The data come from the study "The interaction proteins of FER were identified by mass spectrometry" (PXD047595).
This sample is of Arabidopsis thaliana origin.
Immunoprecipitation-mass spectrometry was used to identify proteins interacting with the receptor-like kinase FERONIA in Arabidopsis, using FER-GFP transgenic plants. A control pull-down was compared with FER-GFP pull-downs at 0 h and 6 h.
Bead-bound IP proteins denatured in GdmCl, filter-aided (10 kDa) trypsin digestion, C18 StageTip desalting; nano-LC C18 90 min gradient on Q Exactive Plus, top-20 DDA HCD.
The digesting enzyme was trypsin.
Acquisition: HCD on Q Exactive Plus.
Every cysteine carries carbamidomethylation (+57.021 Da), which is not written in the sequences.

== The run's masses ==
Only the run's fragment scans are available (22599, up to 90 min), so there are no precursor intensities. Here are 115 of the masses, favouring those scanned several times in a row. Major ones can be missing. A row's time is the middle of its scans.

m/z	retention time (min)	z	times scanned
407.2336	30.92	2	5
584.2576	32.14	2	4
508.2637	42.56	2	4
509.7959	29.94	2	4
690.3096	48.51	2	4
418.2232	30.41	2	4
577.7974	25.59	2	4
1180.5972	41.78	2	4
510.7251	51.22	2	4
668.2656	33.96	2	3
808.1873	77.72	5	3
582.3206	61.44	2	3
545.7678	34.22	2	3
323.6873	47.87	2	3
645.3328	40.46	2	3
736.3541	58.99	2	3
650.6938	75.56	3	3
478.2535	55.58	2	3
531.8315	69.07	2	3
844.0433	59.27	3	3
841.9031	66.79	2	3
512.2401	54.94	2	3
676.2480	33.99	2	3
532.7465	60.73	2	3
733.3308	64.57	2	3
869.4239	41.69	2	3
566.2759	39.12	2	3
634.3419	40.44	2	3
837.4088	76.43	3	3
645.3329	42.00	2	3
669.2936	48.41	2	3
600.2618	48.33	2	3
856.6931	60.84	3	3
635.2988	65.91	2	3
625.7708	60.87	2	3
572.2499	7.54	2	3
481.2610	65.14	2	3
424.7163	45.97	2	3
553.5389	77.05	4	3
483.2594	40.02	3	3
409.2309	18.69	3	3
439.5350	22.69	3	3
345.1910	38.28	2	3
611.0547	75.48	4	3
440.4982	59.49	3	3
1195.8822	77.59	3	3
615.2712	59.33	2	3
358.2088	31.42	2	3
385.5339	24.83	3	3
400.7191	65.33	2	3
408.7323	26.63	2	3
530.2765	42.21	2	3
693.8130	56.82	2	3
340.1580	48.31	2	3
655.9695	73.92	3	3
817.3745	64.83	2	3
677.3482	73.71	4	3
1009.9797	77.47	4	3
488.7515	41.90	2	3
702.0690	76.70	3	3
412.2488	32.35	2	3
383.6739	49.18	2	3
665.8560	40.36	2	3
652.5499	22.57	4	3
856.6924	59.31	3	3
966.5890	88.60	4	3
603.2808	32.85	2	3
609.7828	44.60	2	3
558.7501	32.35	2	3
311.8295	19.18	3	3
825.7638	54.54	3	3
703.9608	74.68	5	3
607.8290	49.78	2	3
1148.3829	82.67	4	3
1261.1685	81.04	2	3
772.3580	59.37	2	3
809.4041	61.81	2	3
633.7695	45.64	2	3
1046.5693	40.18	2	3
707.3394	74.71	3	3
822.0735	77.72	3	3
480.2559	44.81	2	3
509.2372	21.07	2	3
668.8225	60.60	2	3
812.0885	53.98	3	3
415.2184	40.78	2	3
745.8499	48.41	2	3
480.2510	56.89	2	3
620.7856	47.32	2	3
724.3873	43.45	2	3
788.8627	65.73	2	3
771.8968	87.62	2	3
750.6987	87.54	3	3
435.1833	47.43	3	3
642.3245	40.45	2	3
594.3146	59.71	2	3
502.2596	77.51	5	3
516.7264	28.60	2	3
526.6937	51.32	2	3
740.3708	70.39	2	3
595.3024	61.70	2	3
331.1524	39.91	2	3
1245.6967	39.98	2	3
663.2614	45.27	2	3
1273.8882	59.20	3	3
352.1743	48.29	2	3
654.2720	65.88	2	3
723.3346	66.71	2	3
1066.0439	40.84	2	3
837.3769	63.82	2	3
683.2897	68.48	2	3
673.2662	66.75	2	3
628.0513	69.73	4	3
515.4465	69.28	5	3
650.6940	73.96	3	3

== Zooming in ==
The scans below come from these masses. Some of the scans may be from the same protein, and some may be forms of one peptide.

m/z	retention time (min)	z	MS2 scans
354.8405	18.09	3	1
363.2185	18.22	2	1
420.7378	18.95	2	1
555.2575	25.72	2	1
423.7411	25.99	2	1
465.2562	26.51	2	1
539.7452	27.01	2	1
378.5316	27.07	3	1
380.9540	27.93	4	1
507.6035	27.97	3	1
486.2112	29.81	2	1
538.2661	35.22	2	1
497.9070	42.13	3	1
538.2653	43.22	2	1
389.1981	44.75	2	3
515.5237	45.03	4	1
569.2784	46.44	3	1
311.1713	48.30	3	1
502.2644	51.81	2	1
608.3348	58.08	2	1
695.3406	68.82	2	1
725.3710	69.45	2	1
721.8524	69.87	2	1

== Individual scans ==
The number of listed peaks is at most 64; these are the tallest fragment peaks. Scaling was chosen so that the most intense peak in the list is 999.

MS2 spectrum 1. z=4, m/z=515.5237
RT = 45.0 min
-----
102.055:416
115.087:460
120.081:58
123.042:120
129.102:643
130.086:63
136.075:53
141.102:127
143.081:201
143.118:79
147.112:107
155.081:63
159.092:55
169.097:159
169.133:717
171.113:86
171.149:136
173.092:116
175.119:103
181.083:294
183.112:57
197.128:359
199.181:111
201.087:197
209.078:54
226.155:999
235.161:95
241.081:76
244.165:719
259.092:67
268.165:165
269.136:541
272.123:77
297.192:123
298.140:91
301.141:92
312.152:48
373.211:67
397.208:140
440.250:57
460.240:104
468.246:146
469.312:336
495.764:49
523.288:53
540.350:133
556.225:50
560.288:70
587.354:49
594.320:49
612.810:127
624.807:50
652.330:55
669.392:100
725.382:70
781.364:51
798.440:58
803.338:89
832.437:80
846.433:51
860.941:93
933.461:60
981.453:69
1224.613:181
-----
First choice: AAPVAEAPKPAEEEEAPKPK
Match confidence: very strong
Also possible: nothing close
Protein: Probable elongation factor 1-gamma 2 (At1g57720, Q9FVT2)
What each peak is:
immonium E 102.055
a2 115.087
y1-H2O 129.102
y1-NH3 130.086
b2 143.081
y1 147.112
y2-H2O 226.155
y4^2 235.161
y2 244.165
APV internal 268.165
AEA internal 272.123
APK internal 297.192
EAP internal 298.140
PVAE internal 397.208
PVAEA internal 468.246
y4 469.312
PKPAE internal 523.288
y5 540.350
PAEEE internal 556.225
y11^2 612.810
PKPAEE internal 652.330
y6 669.392
y13^2 725.382
y7 798.440
y16^2 860.941
y11 1224.613

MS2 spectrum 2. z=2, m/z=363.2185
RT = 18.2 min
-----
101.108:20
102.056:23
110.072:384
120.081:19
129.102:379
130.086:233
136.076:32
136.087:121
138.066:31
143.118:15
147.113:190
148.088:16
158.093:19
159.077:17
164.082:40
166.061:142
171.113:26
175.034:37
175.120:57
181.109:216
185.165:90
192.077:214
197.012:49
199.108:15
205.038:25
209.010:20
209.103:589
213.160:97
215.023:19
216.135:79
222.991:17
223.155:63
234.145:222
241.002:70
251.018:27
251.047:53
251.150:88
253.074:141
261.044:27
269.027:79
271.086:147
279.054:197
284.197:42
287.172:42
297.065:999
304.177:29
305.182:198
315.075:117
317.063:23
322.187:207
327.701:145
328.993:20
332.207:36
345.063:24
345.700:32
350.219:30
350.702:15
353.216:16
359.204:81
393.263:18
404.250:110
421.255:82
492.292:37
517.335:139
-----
First choice: AHLVASK
Match confidence: very strong
Also possible: nothing close
Protein: Glyceraldehyde-3-phosphate dehydrogenase GAPB, chloroplastic (GAPB, P25857)
What each peak is:
immonium K 101.108
immonium H 110.072
y1-H2O 129.102
y1-NH3 130.086
VA-CO internal 143.118
y1 147.113
AS internal 159.077
VA internal 171.113
a2 181.109
LV-CO internal 185.165
b2 209.103
LV internal 213.160
y2-H2O 216.135
HL-CO internal 223.155
y2 234.145
HL internal 251.150
LVA internal 284.197
y3-H2O 287.172
b3-H2O 304.177
y3 305.182
b3 322.187
y6^2 327.701
HLV internal 350.219
a4 393.263
y4 404.250
b4 421.255
b5 492.292
y5 517.335

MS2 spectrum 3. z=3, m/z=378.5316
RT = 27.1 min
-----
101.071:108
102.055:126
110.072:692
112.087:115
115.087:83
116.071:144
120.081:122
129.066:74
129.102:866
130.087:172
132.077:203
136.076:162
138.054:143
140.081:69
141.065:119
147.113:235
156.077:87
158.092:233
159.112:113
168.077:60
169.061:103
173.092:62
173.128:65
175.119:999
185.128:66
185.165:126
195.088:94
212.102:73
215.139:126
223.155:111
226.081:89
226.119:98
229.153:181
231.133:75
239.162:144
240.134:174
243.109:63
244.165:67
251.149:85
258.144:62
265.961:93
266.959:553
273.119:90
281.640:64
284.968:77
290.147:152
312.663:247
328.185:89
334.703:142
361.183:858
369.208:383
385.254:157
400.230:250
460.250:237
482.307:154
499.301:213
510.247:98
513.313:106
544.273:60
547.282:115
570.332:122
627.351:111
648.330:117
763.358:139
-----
First choice: LEKDTSVADR
Match confidence: very strong
Also possible: nothing close
Protein: Pre-mRNA cleavage factor Im 25 kDa subunit 2 (CFIS2, Q8GXS3)
What each peak is:
immonium E 102.055
immonium R-NH3 112.087
y1-NH3 158.092
y1 175.119
a2 215.139
SVA-H2O internal 240.134
SVA internal 258.144
y2-NH3 273.119
y2 290.147
y3 361.183
y4 460.250
y5 547.282
y6 648.330
y7 763.358

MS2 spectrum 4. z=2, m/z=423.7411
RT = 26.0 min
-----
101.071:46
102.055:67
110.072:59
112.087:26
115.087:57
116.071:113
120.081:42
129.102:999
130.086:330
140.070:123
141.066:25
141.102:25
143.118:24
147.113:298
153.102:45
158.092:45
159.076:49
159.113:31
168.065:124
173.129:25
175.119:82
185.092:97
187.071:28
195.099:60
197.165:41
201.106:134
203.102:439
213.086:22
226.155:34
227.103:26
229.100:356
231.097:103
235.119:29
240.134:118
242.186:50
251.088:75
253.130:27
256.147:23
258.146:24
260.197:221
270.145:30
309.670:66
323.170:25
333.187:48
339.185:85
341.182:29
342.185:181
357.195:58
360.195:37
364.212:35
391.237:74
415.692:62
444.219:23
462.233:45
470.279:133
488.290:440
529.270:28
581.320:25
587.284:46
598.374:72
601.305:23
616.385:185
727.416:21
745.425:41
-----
First choice: TEKPMLK
Match confidence: very strong
Also possible: nothing close
Protein: Large ribosomal subunit protein uL2z (RPL8A, P46286) (or a close relative)
What each peak is:
immonium E 102.055
y1-H2O 129.102
y1-NH3 130.086
y1 147.113
a2 203.102
b2-H2O 213.086
b2 231.097
y2-H2O 242.186
y2 260.197
b3-H2O 341.182
PML internal 342.185
KPM internal 357.195
y6-H2O^2 364.212
y3 391.237
y4-H2O 470.279
y4 488.290
b5 587.284
y5 616.385
y6-H2O 727.416
y6 745.425

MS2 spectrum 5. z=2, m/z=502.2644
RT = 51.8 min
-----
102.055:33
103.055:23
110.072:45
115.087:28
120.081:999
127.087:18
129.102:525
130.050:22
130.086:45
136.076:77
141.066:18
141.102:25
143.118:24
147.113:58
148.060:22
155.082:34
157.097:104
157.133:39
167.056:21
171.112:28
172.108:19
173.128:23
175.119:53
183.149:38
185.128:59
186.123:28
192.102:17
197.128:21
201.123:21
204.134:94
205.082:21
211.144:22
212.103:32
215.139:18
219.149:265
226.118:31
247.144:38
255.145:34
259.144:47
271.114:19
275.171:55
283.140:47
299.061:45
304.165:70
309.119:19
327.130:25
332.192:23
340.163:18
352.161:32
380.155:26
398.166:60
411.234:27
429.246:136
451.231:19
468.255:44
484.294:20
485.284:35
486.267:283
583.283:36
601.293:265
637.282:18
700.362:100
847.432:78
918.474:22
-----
First choice: GVFVDGPGAGK
Match confidence: very strong
Also possible: nothing close
Protein: Glyceraldehyde-3-phosphate dehydrogenase GAPB, chloroplastic (GAPB, P25857)
What each peak is:
immonium F 120.081
GP-CO internal 127.087
a2 129.102
y1-NH3 130.086
y1 147.113
GP internal 155.082
b2 157.097
y2-H2O 186.123
y2 204.134
GPG internal 212.103
VF-CO internal 219.149
PGA internal 226.118
VF internal 247.144
y3 275.171
GPGA internal 283.140
b3 304.165
DGPG internal 327.130
y4 332.192
y5 429.246
y6 486.267
y7-H2O 583.283
y7 601.293
y8 700.362
y9 847.432

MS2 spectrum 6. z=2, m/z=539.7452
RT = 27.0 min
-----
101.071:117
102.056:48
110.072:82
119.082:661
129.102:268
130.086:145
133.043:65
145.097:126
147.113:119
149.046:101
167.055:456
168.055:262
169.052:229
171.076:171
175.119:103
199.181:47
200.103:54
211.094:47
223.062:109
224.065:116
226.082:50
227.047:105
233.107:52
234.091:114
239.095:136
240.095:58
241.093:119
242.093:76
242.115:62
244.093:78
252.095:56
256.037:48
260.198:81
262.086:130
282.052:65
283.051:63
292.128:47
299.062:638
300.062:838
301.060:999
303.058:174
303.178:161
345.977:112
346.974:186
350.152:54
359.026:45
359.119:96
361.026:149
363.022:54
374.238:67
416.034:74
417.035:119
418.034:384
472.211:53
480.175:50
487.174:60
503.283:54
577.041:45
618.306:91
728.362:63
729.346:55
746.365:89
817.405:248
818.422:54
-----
First choice: TCAQDENIK
Match confidence: strong
Also possible: nothing close
Protein: Protein TEEBE (TEB, O22940)
What each peak is:
immonium Q 101.071
immonium E 102.056
y1-H2O 129.102
y1-NH3 130.086
immonium C(cam) 133.043
y1 147.113
a2 234.091
y2 260.198
b2 262.086
y3 374.238
y4 503.283
y5 618.306
y6-H2O 728.362
y6-NH3 729.346
y6 746.365
y7 817.405

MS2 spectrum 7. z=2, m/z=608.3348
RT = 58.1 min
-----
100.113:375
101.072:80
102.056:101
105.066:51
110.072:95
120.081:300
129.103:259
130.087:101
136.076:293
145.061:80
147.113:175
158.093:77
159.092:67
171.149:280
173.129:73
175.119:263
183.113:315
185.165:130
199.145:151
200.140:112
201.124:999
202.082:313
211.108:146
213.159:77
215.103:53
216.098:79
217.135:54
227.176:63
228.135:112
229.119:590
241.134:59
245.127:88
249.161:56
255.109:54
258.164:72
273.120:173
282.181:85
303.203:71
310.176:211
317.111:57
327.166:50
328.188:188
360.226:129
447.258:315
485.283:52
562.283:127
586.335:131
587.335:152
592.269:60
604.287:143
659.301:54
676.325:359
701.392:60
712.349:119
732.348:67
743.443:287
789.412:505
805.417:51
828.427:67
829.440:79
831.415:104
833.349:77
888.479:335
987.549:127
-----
First choice: EVVVLNDSGGVK
Match confidence: very strong
Also possible: nothing close
Protein: Glyceraldehyde-3-phosphate dehydrogenase GAPB, chloroplastic (GAPB, P25857)
What each peak is:
a1 102.056
y1-H2O 129.103
y1-NH3 130.087
SG internal 145.061
y1 147.113
VV-CO internal 171.149
VL-CO internal 185.165
VV internal 199.145
LN-CO internal 200.140
a2 201.124
SGG internal 202.082
b2-H2O 211.108
VL internal 213.159
LN internal 228.135
b2 229.119
y3 303.203
b3-H2O 310.176
NDS internal 317.111
b3 328.188
y4 360.226
y5 447.258
y6 562.283
y7-NH3 659.301
y7 676.325
y8 789.412
y9 888.479
y10 987.549

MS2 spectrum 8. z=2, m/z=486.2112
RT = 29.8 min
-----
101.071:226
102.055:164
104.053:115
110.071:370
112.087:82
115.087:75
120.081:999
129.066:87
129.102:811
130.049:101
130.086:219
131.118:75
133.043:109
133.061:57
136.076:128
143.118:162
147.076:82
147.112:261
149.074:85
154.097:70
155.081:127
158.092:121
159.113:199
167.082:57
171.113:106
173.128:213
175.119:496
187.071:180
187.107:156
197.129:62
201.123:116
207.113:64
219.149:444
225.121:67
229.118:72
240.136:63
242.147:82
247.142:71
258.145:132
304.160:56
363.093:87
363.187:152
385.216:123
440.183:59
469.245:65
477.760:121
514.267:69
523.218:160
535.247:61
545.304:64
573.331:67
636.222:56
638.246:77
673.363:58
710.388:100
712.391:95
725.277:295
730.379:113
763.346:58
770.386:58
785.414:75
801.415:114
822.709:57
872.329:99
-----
First choice: VFSDCSEK
Match confidence: very strong
Also possible: nothing close
Protein: Cytochrome P450 97B3, chloroplastic (CYP97B3, O23365)
What each peak is:
immonium E 102.055
immonium F 120.081
y1-H2O 129.102
y1-NH3 130.086
immonium C(cam) 133.043
y1 147.112
a2 219.149
b2 247.142
y2-H2O 258.145
SDC internal 363.093
y3 363.187
y4 523.218
y5 638.246
y6 725.277
y7 872.329

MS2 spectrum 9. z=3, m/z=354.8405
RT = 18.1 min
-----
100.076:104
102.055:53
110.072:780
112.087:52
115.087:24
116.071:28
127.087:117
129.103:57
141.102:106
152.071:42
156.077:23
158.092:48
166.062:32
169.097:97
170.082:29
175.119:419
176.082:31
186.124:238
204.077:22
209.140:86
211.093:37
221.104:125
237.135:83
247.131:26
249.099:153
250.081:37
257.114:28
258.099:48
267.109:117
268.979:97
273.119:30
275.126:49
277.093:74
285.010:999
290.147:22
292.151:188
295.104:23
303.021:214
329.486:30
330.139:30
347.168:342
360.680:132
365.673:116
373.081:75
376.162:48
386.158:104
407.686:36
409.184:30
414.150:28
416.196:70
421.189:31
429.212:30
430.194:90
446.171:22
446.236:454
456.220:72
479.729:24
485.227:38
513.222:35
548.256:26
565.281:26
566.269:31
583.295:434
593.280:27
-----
First choice: NVEHHVGDR
Match confidence: very strong
Also possible: nothing close
Protein: Large ribosomal subunit protein uL2z (RPL8A, P46286) (or a close relative)
What each peak is:
immonium E 102.055
immonium H 110.072
immonium R-NH3 112.087
y1-NH3 158.092
y1 175.119
a2 186.124
HV-CO internal 209.140
HV internal 237.135
HH-CO internal 247.131
EH-H2O internal 249.099
EH internal 267.109
y2-NH3 273.119
HH internal 275.126
y2 290.147
y5^2 292.151
y3-NH3 330.139
y3 347.168
y6^2 360.680
HVGD internal 409.184
y7-H2O^2 416.196
y4-NH3 429.212
y4 446.236
y5-H2O 565.281
y5-NH3 566.269
y5 583.295

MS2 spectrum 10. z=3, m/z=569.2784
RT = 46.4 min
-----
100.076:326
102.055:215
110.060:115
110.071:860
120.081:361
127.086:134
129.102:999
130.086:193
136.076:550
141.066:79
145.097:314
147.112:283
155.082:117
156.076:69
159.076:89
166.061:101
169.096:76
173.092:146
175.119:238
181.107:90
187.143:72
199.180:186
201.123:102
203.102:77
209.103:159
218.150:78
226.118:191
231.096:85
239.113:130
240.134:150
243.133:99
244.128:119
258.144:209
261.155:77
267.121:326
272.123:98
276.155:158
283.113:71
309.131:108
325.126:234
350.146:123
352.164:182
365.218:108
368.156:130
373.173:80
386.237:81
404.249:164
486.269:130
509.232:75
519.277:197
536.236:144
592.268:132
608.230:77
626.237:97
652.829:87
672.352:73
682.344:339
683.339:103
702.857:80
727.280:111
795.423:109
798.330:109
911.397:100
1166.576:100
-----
First choice: ATETHEELLYDKEK
Match confidence: very strong
Also possible: nothing close
Protein: NADH dehydrogenase [ubiquinone] iron-sulfur protein 8-A, mitochondrial (At1g79010, Q42599) (or a close relative)
What each peak is:
immonium E 102.055
immonium H 110.071
y1-H2O 129.102
y1-NH3 130.086
immonium Y 136.076
a2 145.097
y1 147.112
b2-H2O 155.082
b2 173.092
y2-H2O 258.144
y2 276.155
ETH-H2O internal 350.146
ETH internal 368.156
DKE internal 373.173
y3-H2O 386.237
y3 404.249
HEEL internal 509.232
y4 519.277
YDKE internal 536.236
y5 682.344
y11^2 702.857
y6 795.423
b7 798.330

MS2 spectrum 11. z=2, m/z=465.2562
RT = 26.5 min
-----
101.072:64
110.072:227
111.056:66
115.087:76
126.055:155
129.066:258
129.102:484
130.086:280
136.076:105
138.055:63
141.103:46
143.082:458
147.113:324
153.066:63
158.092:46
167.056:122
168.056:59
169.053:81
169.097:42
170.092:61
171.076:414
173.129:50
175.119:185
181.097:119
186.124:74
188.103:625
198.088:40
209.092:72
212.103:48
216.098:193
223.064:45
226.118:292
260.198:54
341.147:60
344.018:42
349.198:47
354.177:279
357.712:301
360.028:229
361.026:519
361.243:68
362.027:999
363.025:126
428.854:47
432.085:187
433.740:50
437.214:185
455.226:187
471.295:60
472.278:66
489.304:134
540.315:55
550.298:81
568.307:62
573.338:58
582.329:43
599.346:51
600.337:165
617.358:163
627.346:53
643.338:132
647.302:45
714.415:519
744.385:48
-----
First choice: NTPQQTIK
Match confidence: very strong
Also possible: nothing close
Protein: Small ribosomal subunit protein cS23z (At1g68590, Q9SX22)
What each peak is:
immonium Q 101.072
y1-H2O 129.102
y1-NH3 130.086
y1 147.113
a2 188.103
b2-H2O 198.088
b2 216.098
y2 260.198
y6-NH3^2 349.198
PQQ internal 354.177
y6^2 357.712
y3 361.243
TPQQ internal 455.226
y4-H2O 471.295
y4-NH3 472.278
y4 489.304
PQQTI internal 568.307
y5-H2O 599.346
y5-NH3 600.337
y5 617.358
y6 714.415

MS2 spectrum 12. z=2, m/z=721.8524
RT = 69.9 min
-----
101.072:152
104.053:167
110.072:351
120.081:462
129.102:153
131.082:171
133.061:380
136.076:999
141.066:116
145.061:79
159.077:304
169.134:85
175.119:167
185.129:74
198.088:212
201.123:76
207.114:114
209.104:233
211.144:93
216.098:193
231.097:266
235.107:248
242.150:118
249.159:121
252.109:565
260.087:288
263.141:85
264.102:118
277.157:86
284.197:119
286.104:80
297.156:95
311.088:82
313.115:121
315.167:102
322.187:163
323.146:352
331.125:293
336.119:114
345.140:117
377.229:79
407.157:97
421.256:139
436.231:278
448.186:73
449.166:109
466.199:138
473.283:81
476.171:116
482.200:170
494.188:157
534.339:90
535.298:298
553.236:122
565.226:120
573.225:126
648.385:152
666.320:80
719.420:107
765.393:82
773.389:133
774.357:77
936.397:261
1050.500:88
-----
First choice: ASGDYAIVIAHNPD
Match confidence: very strong
Also possible: nothing close
Protein: Large ribosomal subunit protein uL2z (RPL8A, P46286) (or a close relative)
What each peak is:
immonium H 110.072
a2 131.082
immonium Y 136.076
b2-H2O 141.066
b2 159.077
b3-H2O 198.088
b3 216.098
y2 231.097
SGD internal 260.087
AIV internal 284.197
b4-H2O 313.115
IAH internal 322.187
AHN internal 323.146
b4 331.125
GDY internal 336.119
y3 345.140
GDYA internal 407.157
VIAH internal 421.256
IAHN internal 436.231
y4 482.200
b5 494.188
y5 553.236
b6 565.226
y6 666.320
y7 765.393

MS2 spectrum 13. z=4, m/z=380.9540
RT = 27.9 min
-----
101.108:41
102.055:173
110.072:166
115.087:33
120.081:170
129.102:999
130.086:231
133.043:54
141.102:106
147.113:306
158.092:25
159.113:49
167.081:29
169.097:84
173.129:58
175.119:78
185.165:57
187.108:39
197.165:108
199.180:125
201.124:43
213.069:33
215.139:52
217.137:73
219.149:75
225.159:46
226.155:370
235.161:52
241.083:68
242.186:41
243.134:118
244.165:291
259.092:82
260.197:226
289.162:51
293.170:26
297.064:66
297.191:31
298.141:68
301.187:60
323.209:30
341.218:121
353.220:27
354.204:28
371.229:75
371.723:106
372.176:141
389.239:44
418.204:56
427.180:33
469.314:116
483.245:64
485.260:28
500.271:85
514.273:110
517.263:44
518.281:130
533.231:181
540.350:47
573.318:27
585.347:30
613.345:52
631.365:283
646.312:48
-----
Against scan 1, the neutral mass is about 538.28 Da lighter. The peaks in common include that scan's y1, y2, y4, y4^2 and y5.
First choice: APKPAEEEEAPKPK
Match confidence: strong
Also possible: nothing close
Protein: Probable elongation factor 1-gamma 2 (At1g57720, Q9FVT2)
What each peak is:
immonium K 101.108
immonium E 102.055
y1-H2O 129.102
y1-NH3 130.086
a2 141.102
y1 147.113
b2 169.097
y2-H2O 226.155
y4^2 235.161
y2 244.165
b3 297.191
y4 469.314
y5 540.350

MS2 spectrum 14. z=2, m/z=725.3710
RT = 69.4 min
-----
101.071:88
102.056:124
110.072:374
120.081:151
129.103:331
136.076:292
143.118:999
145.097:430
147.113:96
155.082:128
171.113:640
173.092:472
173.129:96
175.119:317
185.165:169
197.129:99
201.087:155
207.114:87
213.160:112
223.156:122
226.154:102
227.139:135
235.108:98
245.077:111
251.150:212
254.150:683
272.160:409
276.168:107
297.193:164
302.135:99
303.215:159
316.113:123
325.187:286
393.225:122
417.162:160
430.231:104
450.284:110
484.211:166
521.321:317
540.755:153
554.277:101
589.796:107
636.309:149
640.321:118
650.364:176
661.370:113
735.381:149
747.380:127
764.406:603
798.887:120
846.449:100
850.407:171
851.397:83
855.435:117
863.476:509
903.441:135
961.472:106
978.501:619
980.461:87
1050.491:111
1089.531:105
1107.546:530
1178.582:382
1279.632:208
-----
First choice: GLTAEDVNEAFRK
Match confidence: very strong
Also possible: nothing close
Protein: Glyceraldehyde-3-phosphate dehydrogenase GAPB, chloroplastic (GAPB, P25857)
What each peak is:
immonium E 102.056
immonium F 120.081
y1-H2O 129.103
a2 143.118
TA-CO internal 145.097
y1 147.113
TA-H2O internal 155.082
b2 171.113
TA internal 173.092
AE internal 201.087
ED internal 245.077
b3-H2O 254.150
b3 272.160
TAE internal 302.135
y2 303.215
AED internal 316.113
b4-H2O 325.187
TAED internal 417.162
y3 450.284
y4 521.321
y9^2 554.277
y10^2 589.796
y11^2 640.321
y5 650.364
y6-NH3 747.380
y6 764.406
y7-NH3 846.449
y7 863.476
y8-NH3 961.472
y8 978.501
y9-H2O 1089.531
y9 1107.546
y10 1178.582
y11 1279.632

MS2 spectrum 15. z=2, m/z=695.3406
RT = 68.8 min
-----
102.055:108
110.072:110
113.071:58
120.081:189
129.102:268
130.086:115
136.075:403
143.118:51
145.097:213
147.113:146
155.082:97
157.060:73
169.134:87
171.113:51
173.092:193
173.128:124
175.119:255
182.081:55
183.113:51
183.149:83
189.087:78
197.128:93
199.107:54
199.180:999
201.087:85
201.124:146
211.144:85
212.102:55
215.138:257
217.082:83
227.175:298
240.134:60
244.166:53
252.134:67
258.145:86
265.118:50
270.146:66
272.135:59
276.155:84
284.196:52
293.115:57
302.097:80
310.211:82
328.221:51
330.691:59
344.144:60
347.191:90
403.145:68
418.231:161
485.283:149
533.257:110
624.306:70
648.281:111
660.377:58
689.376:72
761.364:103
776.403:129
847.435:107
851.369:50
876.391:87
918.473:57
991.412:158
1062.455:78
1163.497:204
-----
First choice: LITADDLDDAAEK
Match confidence: very strong
Also possible: nothing close
Protein: Succinate--CoA ligase [ADP-forming] subunit beta, mitochondrial (At2g20420, O82662)
What each peak is:
immonium E 102.055
y1-H2O 129.102
y1-NH3 130.086
y1 147.113
a2 199.180
b2 227.175
y2-H2O 258.145
y2 276.155
ADD internal 302.097
b3-H2O 310.211
b3 328.221
DDL internal 344.144
y3 347.191
TADD internal 403.145
y4 418.231
y5 533.257
y6 648.281
y7 761.364
y8 876.391
y9 991.412
y10 1062.455
y11 1163.497

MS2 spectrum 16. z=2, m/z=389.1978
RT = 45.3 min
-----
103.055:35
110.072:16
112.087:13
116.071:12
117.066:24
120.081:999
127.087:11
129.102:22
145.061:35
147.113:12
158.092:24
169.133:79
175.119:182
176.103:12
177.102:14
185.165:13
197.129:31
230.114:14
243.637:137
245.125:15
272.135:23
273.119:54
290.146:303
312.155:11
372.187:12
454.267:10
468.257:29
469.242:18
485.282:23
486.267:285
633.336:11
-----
First choice: SGFVPDR
Match confidence: weak
Also possible: SGFPVDR (weak)
Protein: Putative pentatricopeptide repeat-containing protein At5g06400, mitochondrial (At5g06400, Q9FNG8), if the peptide is right
What each peak is (best match):
immonium R-NH3 112.087
a2 117.066
immonium F 120.081
b2 145.061
y1-NH3 158.092
VP-CO internal 169.133
y1 175.119
VP internal 197.129
y4^2 243.637
y2-H2O 272.135
y2-NH3 273.119
y2 290.146
VPD internal 312.155
y4-H2O 468.257
y4-NH3 469.242
y4 486.267
y5 633.336

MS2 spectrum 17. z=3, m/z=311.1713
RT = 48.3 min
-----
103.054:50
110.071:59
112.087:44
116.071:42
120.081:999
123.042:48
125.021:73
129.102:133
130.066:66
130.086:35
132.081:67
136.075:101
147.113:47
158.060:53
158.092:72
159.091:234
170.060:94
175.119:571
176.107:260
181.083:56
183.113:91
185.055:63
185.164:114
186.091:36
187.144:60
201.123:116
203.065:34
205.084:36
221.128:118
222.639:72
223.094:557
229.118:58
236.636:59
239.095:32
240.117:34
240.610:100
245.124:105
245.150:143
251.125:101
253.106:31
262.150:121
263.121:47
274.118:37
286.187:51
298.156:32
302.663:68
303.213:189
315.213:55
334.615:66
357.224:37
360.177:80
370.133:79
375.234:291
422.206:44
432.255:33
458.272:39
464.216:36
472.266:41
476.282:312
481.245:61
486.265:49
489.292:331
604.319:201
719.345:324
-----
First choice: VLDDWKR
Match confidence: very strong
Also possible: nothing close
Protein: Probable elongation factor 1-gamma 2 (At1g57720, Q9FVT2) (or a close relative)
What each peak is:
immonium R-NH3 112.087
y1-NH3 158.092
immonium W 159.091
y1 175.119
a2 185.164
y3-NH3^2 236.636
y3^2 245.150
y2-NH3 286.187
y4^2 302.663
y2 303.213
y5^2 360.177
y3-NH3 472.266
y3 489.292
y4 604.319
y5 719.345

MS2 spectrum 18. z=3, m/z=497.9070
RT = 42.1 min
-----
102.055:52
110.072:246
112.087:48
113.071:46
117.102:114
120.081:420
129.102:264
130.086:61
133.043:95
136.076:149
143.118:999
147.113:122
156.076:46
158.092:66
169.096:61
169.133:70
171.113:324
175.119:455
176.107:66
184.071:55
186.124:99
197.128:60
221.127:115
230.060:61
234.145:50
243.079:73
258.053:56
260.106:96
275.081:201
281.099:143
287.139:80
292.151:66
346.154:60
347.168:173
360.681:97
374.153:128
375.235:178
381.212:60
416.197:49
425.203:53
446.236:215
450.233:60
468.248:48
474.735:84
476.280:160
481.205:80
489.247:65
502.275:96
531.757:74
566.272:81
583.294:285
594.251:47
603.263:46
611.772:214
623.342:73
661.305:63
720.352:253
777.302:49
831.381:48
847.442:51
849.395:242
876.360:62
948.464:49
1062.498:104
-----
Against scan 9, the neutral mass is about 429.20 Da heavier. Recurring here: scan 9's y1, y3, y4, y5, y5^2 and y6^2.
First choice: AVVCNVEHHVGDR
Match confidence: very strong
Also possible: nothing close
Protein: Large ribosomal subunit protein uL2z (RPL8A, P46286)
What each peak is:
immonium E 102.055
immonium H 110.072
immonium R-NH3 112.087
immonium C(cam) 133.043
a2 143.118
y1-NH3 158.092
b2 171.113
y1 175.119
VC internal 260.106
CN internal 275.081
y5^2 292.151
y3 347.168
y6^2 360.681
y7-H2O^2 416.197
y7^2 425.203
y4 446.236
y8^2 474.735
y9^2 531.757
y5-NH3 566.272
y5 583.294
y10-NH3^2 603.263
y10^2 611.772
y11^2 661.305
y6 720.352
y7-H2O 831.381
y7 849.395
y8 948.464
y9 1062.498

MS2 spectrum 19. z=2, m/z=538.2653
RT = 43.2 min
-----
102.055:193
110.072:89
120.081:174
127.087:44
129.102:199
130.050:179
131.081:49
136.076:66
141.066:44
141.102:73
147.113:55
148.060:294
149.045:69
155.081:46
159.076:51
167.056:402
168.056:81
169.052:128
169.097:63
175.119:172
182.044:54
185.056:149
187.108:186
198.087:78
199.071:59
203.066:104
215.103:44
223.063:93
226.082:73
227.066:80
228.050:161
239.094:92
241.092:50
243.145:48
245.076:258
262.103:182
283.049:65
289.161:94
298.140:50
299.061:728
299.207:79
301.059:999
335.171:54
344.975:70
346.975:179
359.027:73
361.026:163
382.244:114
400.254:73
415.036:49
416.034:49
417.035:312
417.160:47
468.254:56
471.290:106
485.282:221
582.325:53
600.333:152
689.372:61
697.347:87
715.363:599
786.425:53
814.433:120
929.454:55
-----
First choice: KGLTAEDVNE
Match confidence: very strong
Also possible: nothing close
Protein: Glyceraldehyde-3-phosphate dehydrogenase GAPB, chloroplastic (GAPB, P25857)
What each peak is:
immonium E 102.055
y1-H2O 130.050
y1 148.060
b2-NH3 169.097
y2-NH3 245.076
y2 262.103
b3 299.207
b4-H2O 382.244
b4 400.254
TAED internal 417.160
b5 471.290
b6-H2O 582.325
b6 600.333
b7-H2O 697.347
b7 715.363
b8 814.433

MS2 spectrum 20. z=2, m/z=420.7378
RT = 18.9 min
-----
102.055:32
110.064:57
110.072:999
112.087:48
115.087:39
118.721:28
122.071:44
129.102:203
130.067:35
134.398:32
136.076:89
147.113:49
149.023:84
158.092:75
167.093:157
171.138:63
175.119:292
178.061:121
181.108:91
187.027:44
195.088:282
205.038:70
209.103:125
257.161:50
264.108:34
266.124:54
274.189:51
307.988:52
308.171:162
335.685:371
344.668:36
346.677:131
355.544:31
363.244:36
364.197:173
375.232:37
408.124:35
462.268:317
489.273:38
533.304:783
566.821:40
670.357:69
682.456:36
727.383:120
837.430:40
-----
First choice: IGHASTVR
Match confidence: very strong
Also possible: nothing close
Protein: Large ribosomal subunit protein uL2z (RPL8A, P46286) (or a close relative)
What each peak is:
immonium H 110.072
immonium R-NH3 112.087
y1-NH3 158.092
GH-CO internal 167.093
y1 175.119
HA-CO internal 181.108
GH internal 195.088
HA internal 209.103
y2-NH3 257.161
GHA internal 266.124
y2 274.189
b3 308.171
y6^2 335.685
y7^2 364.197
y3 375.232
y4 462.268
y5 533.304
y6 670.357
y7 727.383

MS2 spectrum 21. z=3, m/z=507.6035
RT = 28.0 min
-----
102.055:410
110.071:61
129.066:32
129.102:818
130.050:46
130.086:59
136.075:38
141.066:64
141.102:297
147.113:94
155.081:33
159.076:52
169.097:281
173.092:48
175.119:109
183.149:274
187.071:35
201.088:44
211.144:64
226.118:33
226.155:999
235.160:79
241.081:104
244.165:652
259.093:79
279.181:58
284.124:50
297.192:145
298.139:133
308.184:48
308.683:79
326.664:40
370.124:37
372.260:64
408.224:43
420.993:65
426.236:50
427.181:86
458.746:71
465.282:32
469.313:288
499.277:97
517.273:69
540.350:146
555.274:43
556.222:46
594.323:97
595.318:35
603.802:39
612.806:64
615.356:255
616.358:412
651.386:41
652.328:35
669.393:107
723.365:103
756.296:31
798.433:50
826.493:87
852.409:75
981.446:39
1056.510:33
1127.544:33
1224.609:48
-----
Same neutral mass as scan 13, in a different charge state and at about the same time. Shared peaks include that scan's b2, b3, y1, y2, y4, y4^2 and y5.
First choice: APKPAEEEEAPKPK
Match confidence: very strong
Also possible: nothing close
Protein: Probable elongation factor 1-gamma 2 (At1g57720, Q9FVT2)
What each peak is:
immonium E 102.055
y1-H2O 129.102
y1-NH3 130.086
a2 141.102
y1 147.113
b2 169.097
y2-H2O 226.155
y4^2 235.160
y2 244.165
b3-H2O 279.181
b3 297.192
PAE internal 298.139
y3 372.260
KPAE internal 426.236
PAEE internal 427.181
b5 465.282
y4 469.313
y5 540.350
y10-H2O^2 555.274
PAEEE internal 556.222
b6 594.323
y11-H2O^2 603.802
y11^2 612.806
y6-H2O 651.386
PKPAEE internal 652.328
y6 669.393
b7 723.365
y7 798.433
b8 852.409
b9 981.446
y9 1056.510
y11 1224.609

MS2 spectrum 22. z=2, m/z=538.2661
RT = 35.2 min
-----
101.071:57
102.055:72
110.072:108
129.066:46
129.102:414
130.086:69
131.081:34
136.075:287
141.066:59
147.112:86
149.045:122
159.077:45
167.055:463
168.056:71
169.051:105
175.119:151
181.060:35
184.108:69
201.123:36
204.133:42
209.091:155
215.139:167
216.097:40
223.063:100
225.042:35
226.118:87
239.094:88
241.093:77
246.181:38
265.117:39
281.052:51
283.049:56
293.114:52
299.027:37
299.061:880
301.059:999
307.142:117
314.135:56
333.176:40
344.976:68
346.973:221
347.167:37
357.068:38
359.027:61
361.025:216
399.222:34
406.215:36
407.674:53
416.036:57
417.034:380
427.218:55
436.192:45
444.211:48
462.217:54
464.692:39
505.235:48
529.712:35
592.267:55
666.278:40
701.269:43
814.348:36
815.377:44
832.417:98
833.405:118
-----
First choice: LEGTNVEQ[+0.9840]GK
Match confidence: moderate
Also possible: nothing close
Protein: Succinate--CoA ligase [ADP-forming] subunit beta, mitochondrial (At2g20420, O82662), if the peptide is right
What each peak is:
immonium E 102.055
y1-H2O 129.102
y1-NH3 130.086
y1 147.112
y2 204.133
a2 215.139
y3 333.176
y4-H2O 444.211
y4 462.217
y8 833.405

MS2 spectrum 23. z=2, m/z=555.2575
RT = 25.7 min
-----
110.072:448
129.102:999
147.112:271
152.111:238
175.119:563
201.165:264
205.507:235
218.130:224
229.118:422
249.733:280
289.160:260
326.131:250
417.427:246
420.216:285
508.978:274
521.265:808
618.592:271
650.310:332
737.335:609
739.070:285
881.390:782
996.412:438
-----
First choice: LDGSSETTSGR
Match confidence: very strong
Also possible: nothing close
Protein: Uncharacterized protein At3g62650; F26K9_80 (F26K9_80, Q9LZK0)
What each peak is:
y1 175.119
b2 229.118
y4 420.216
y5 521.265
y6 650.310
y7 737.335
y9 881.390
y10 996.412

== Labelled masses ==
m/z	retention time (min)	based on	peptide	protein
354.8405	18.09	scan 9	NVEHHVGDR	RPL8A (or a close relative)
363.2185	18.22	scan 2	AHLVASK	GAPB
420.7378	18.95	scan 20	IGHASTVR	RPL8A (or a close relative)
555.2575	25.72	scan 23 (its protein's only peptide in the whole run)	LDGSSETTSGR	Uncharacterized protein At3g62650; F26K9_80 (Q9LZK0) (rests on one peptide)
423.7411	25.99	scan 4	TEKPMLK	RPL8A (or a close relative)
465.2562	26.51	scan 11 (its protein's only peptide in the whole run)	NTPQQTIK	At1g68590 (rests on one peptide)
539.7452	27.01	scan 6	TCAQDENIK	TEB
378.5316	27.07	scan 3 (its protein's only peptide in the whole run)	LEKDTSVADR	CFIS2 (rests on one peptide)
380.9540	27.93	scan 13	APKPAEEEEAPKPK	At1g57720
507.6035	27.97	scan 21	APKPAEEEEAPKPK	At1g57720
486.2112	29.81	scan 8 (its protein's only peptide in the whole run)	VFSDCSEK	CYP97B3 (rests on one peptide)
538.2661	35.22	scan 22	LEGTNVEQ[+0.9840]GK (uncertain)	At2g20420, if the peptide is right
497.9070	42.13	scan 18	AVVCNVEHHVGDR	RPL8A
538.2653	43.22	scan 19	KGLTAEDVNE	GAPB
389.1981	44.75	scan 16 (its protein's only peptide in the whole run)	SGFVPDR (uncertain)	At5g06400, if the peptide is right (rests on one peptide)
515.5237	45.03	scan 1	AAPVAEAPKPAEEEEAPKPK	At1g57720
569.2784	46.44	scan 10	ATETHEELLYDKEK	At1g79010 (or a close relative)
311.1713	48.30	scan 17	VLDDWKR	At1g57720 (or a close relative)
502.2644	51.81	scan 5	GVFVDGPGAGK	GAPB
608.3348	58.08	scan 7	EVVVLNDSGGVK	GAPB
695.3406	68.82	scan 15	LITADDLDDAAEK	At2g20420
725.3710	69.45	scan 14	GLTAEDVNEAFRK	GAPB
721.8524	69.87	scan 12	ASGDYAIVIAHNPD	RPL8A (or a close relative)

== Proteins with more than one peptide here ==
- Scans 1, 13, 17 and 21: 3 peptides of Probable elongation factor 1-gamma 2 (At1g57720, Q9FVT2). These scans cover residues 233-252 and 266-272 of its 413 residues. 1 of the peptides could also come from a close relative.
- Scans 2, 5, 7, 14 and 19: 5 peptides of Glyceraldehyde-3-phosphate dehydrogenase GAPB, chloroplastic (GAPB, P25857). These scans cover residues 109-120, 180-190, 334-347 and 411-417 of its 447 residues.
- Scans 4, 9, 12, 18 and 20: 5 peptides of Large ribosomal subunit protein uL2z (RPL8A, P46286). These scans cover residues 111-123, 129-142, 175-181 and 219-226 of its 258 residues. 4 of the peptides could also come from a close relative.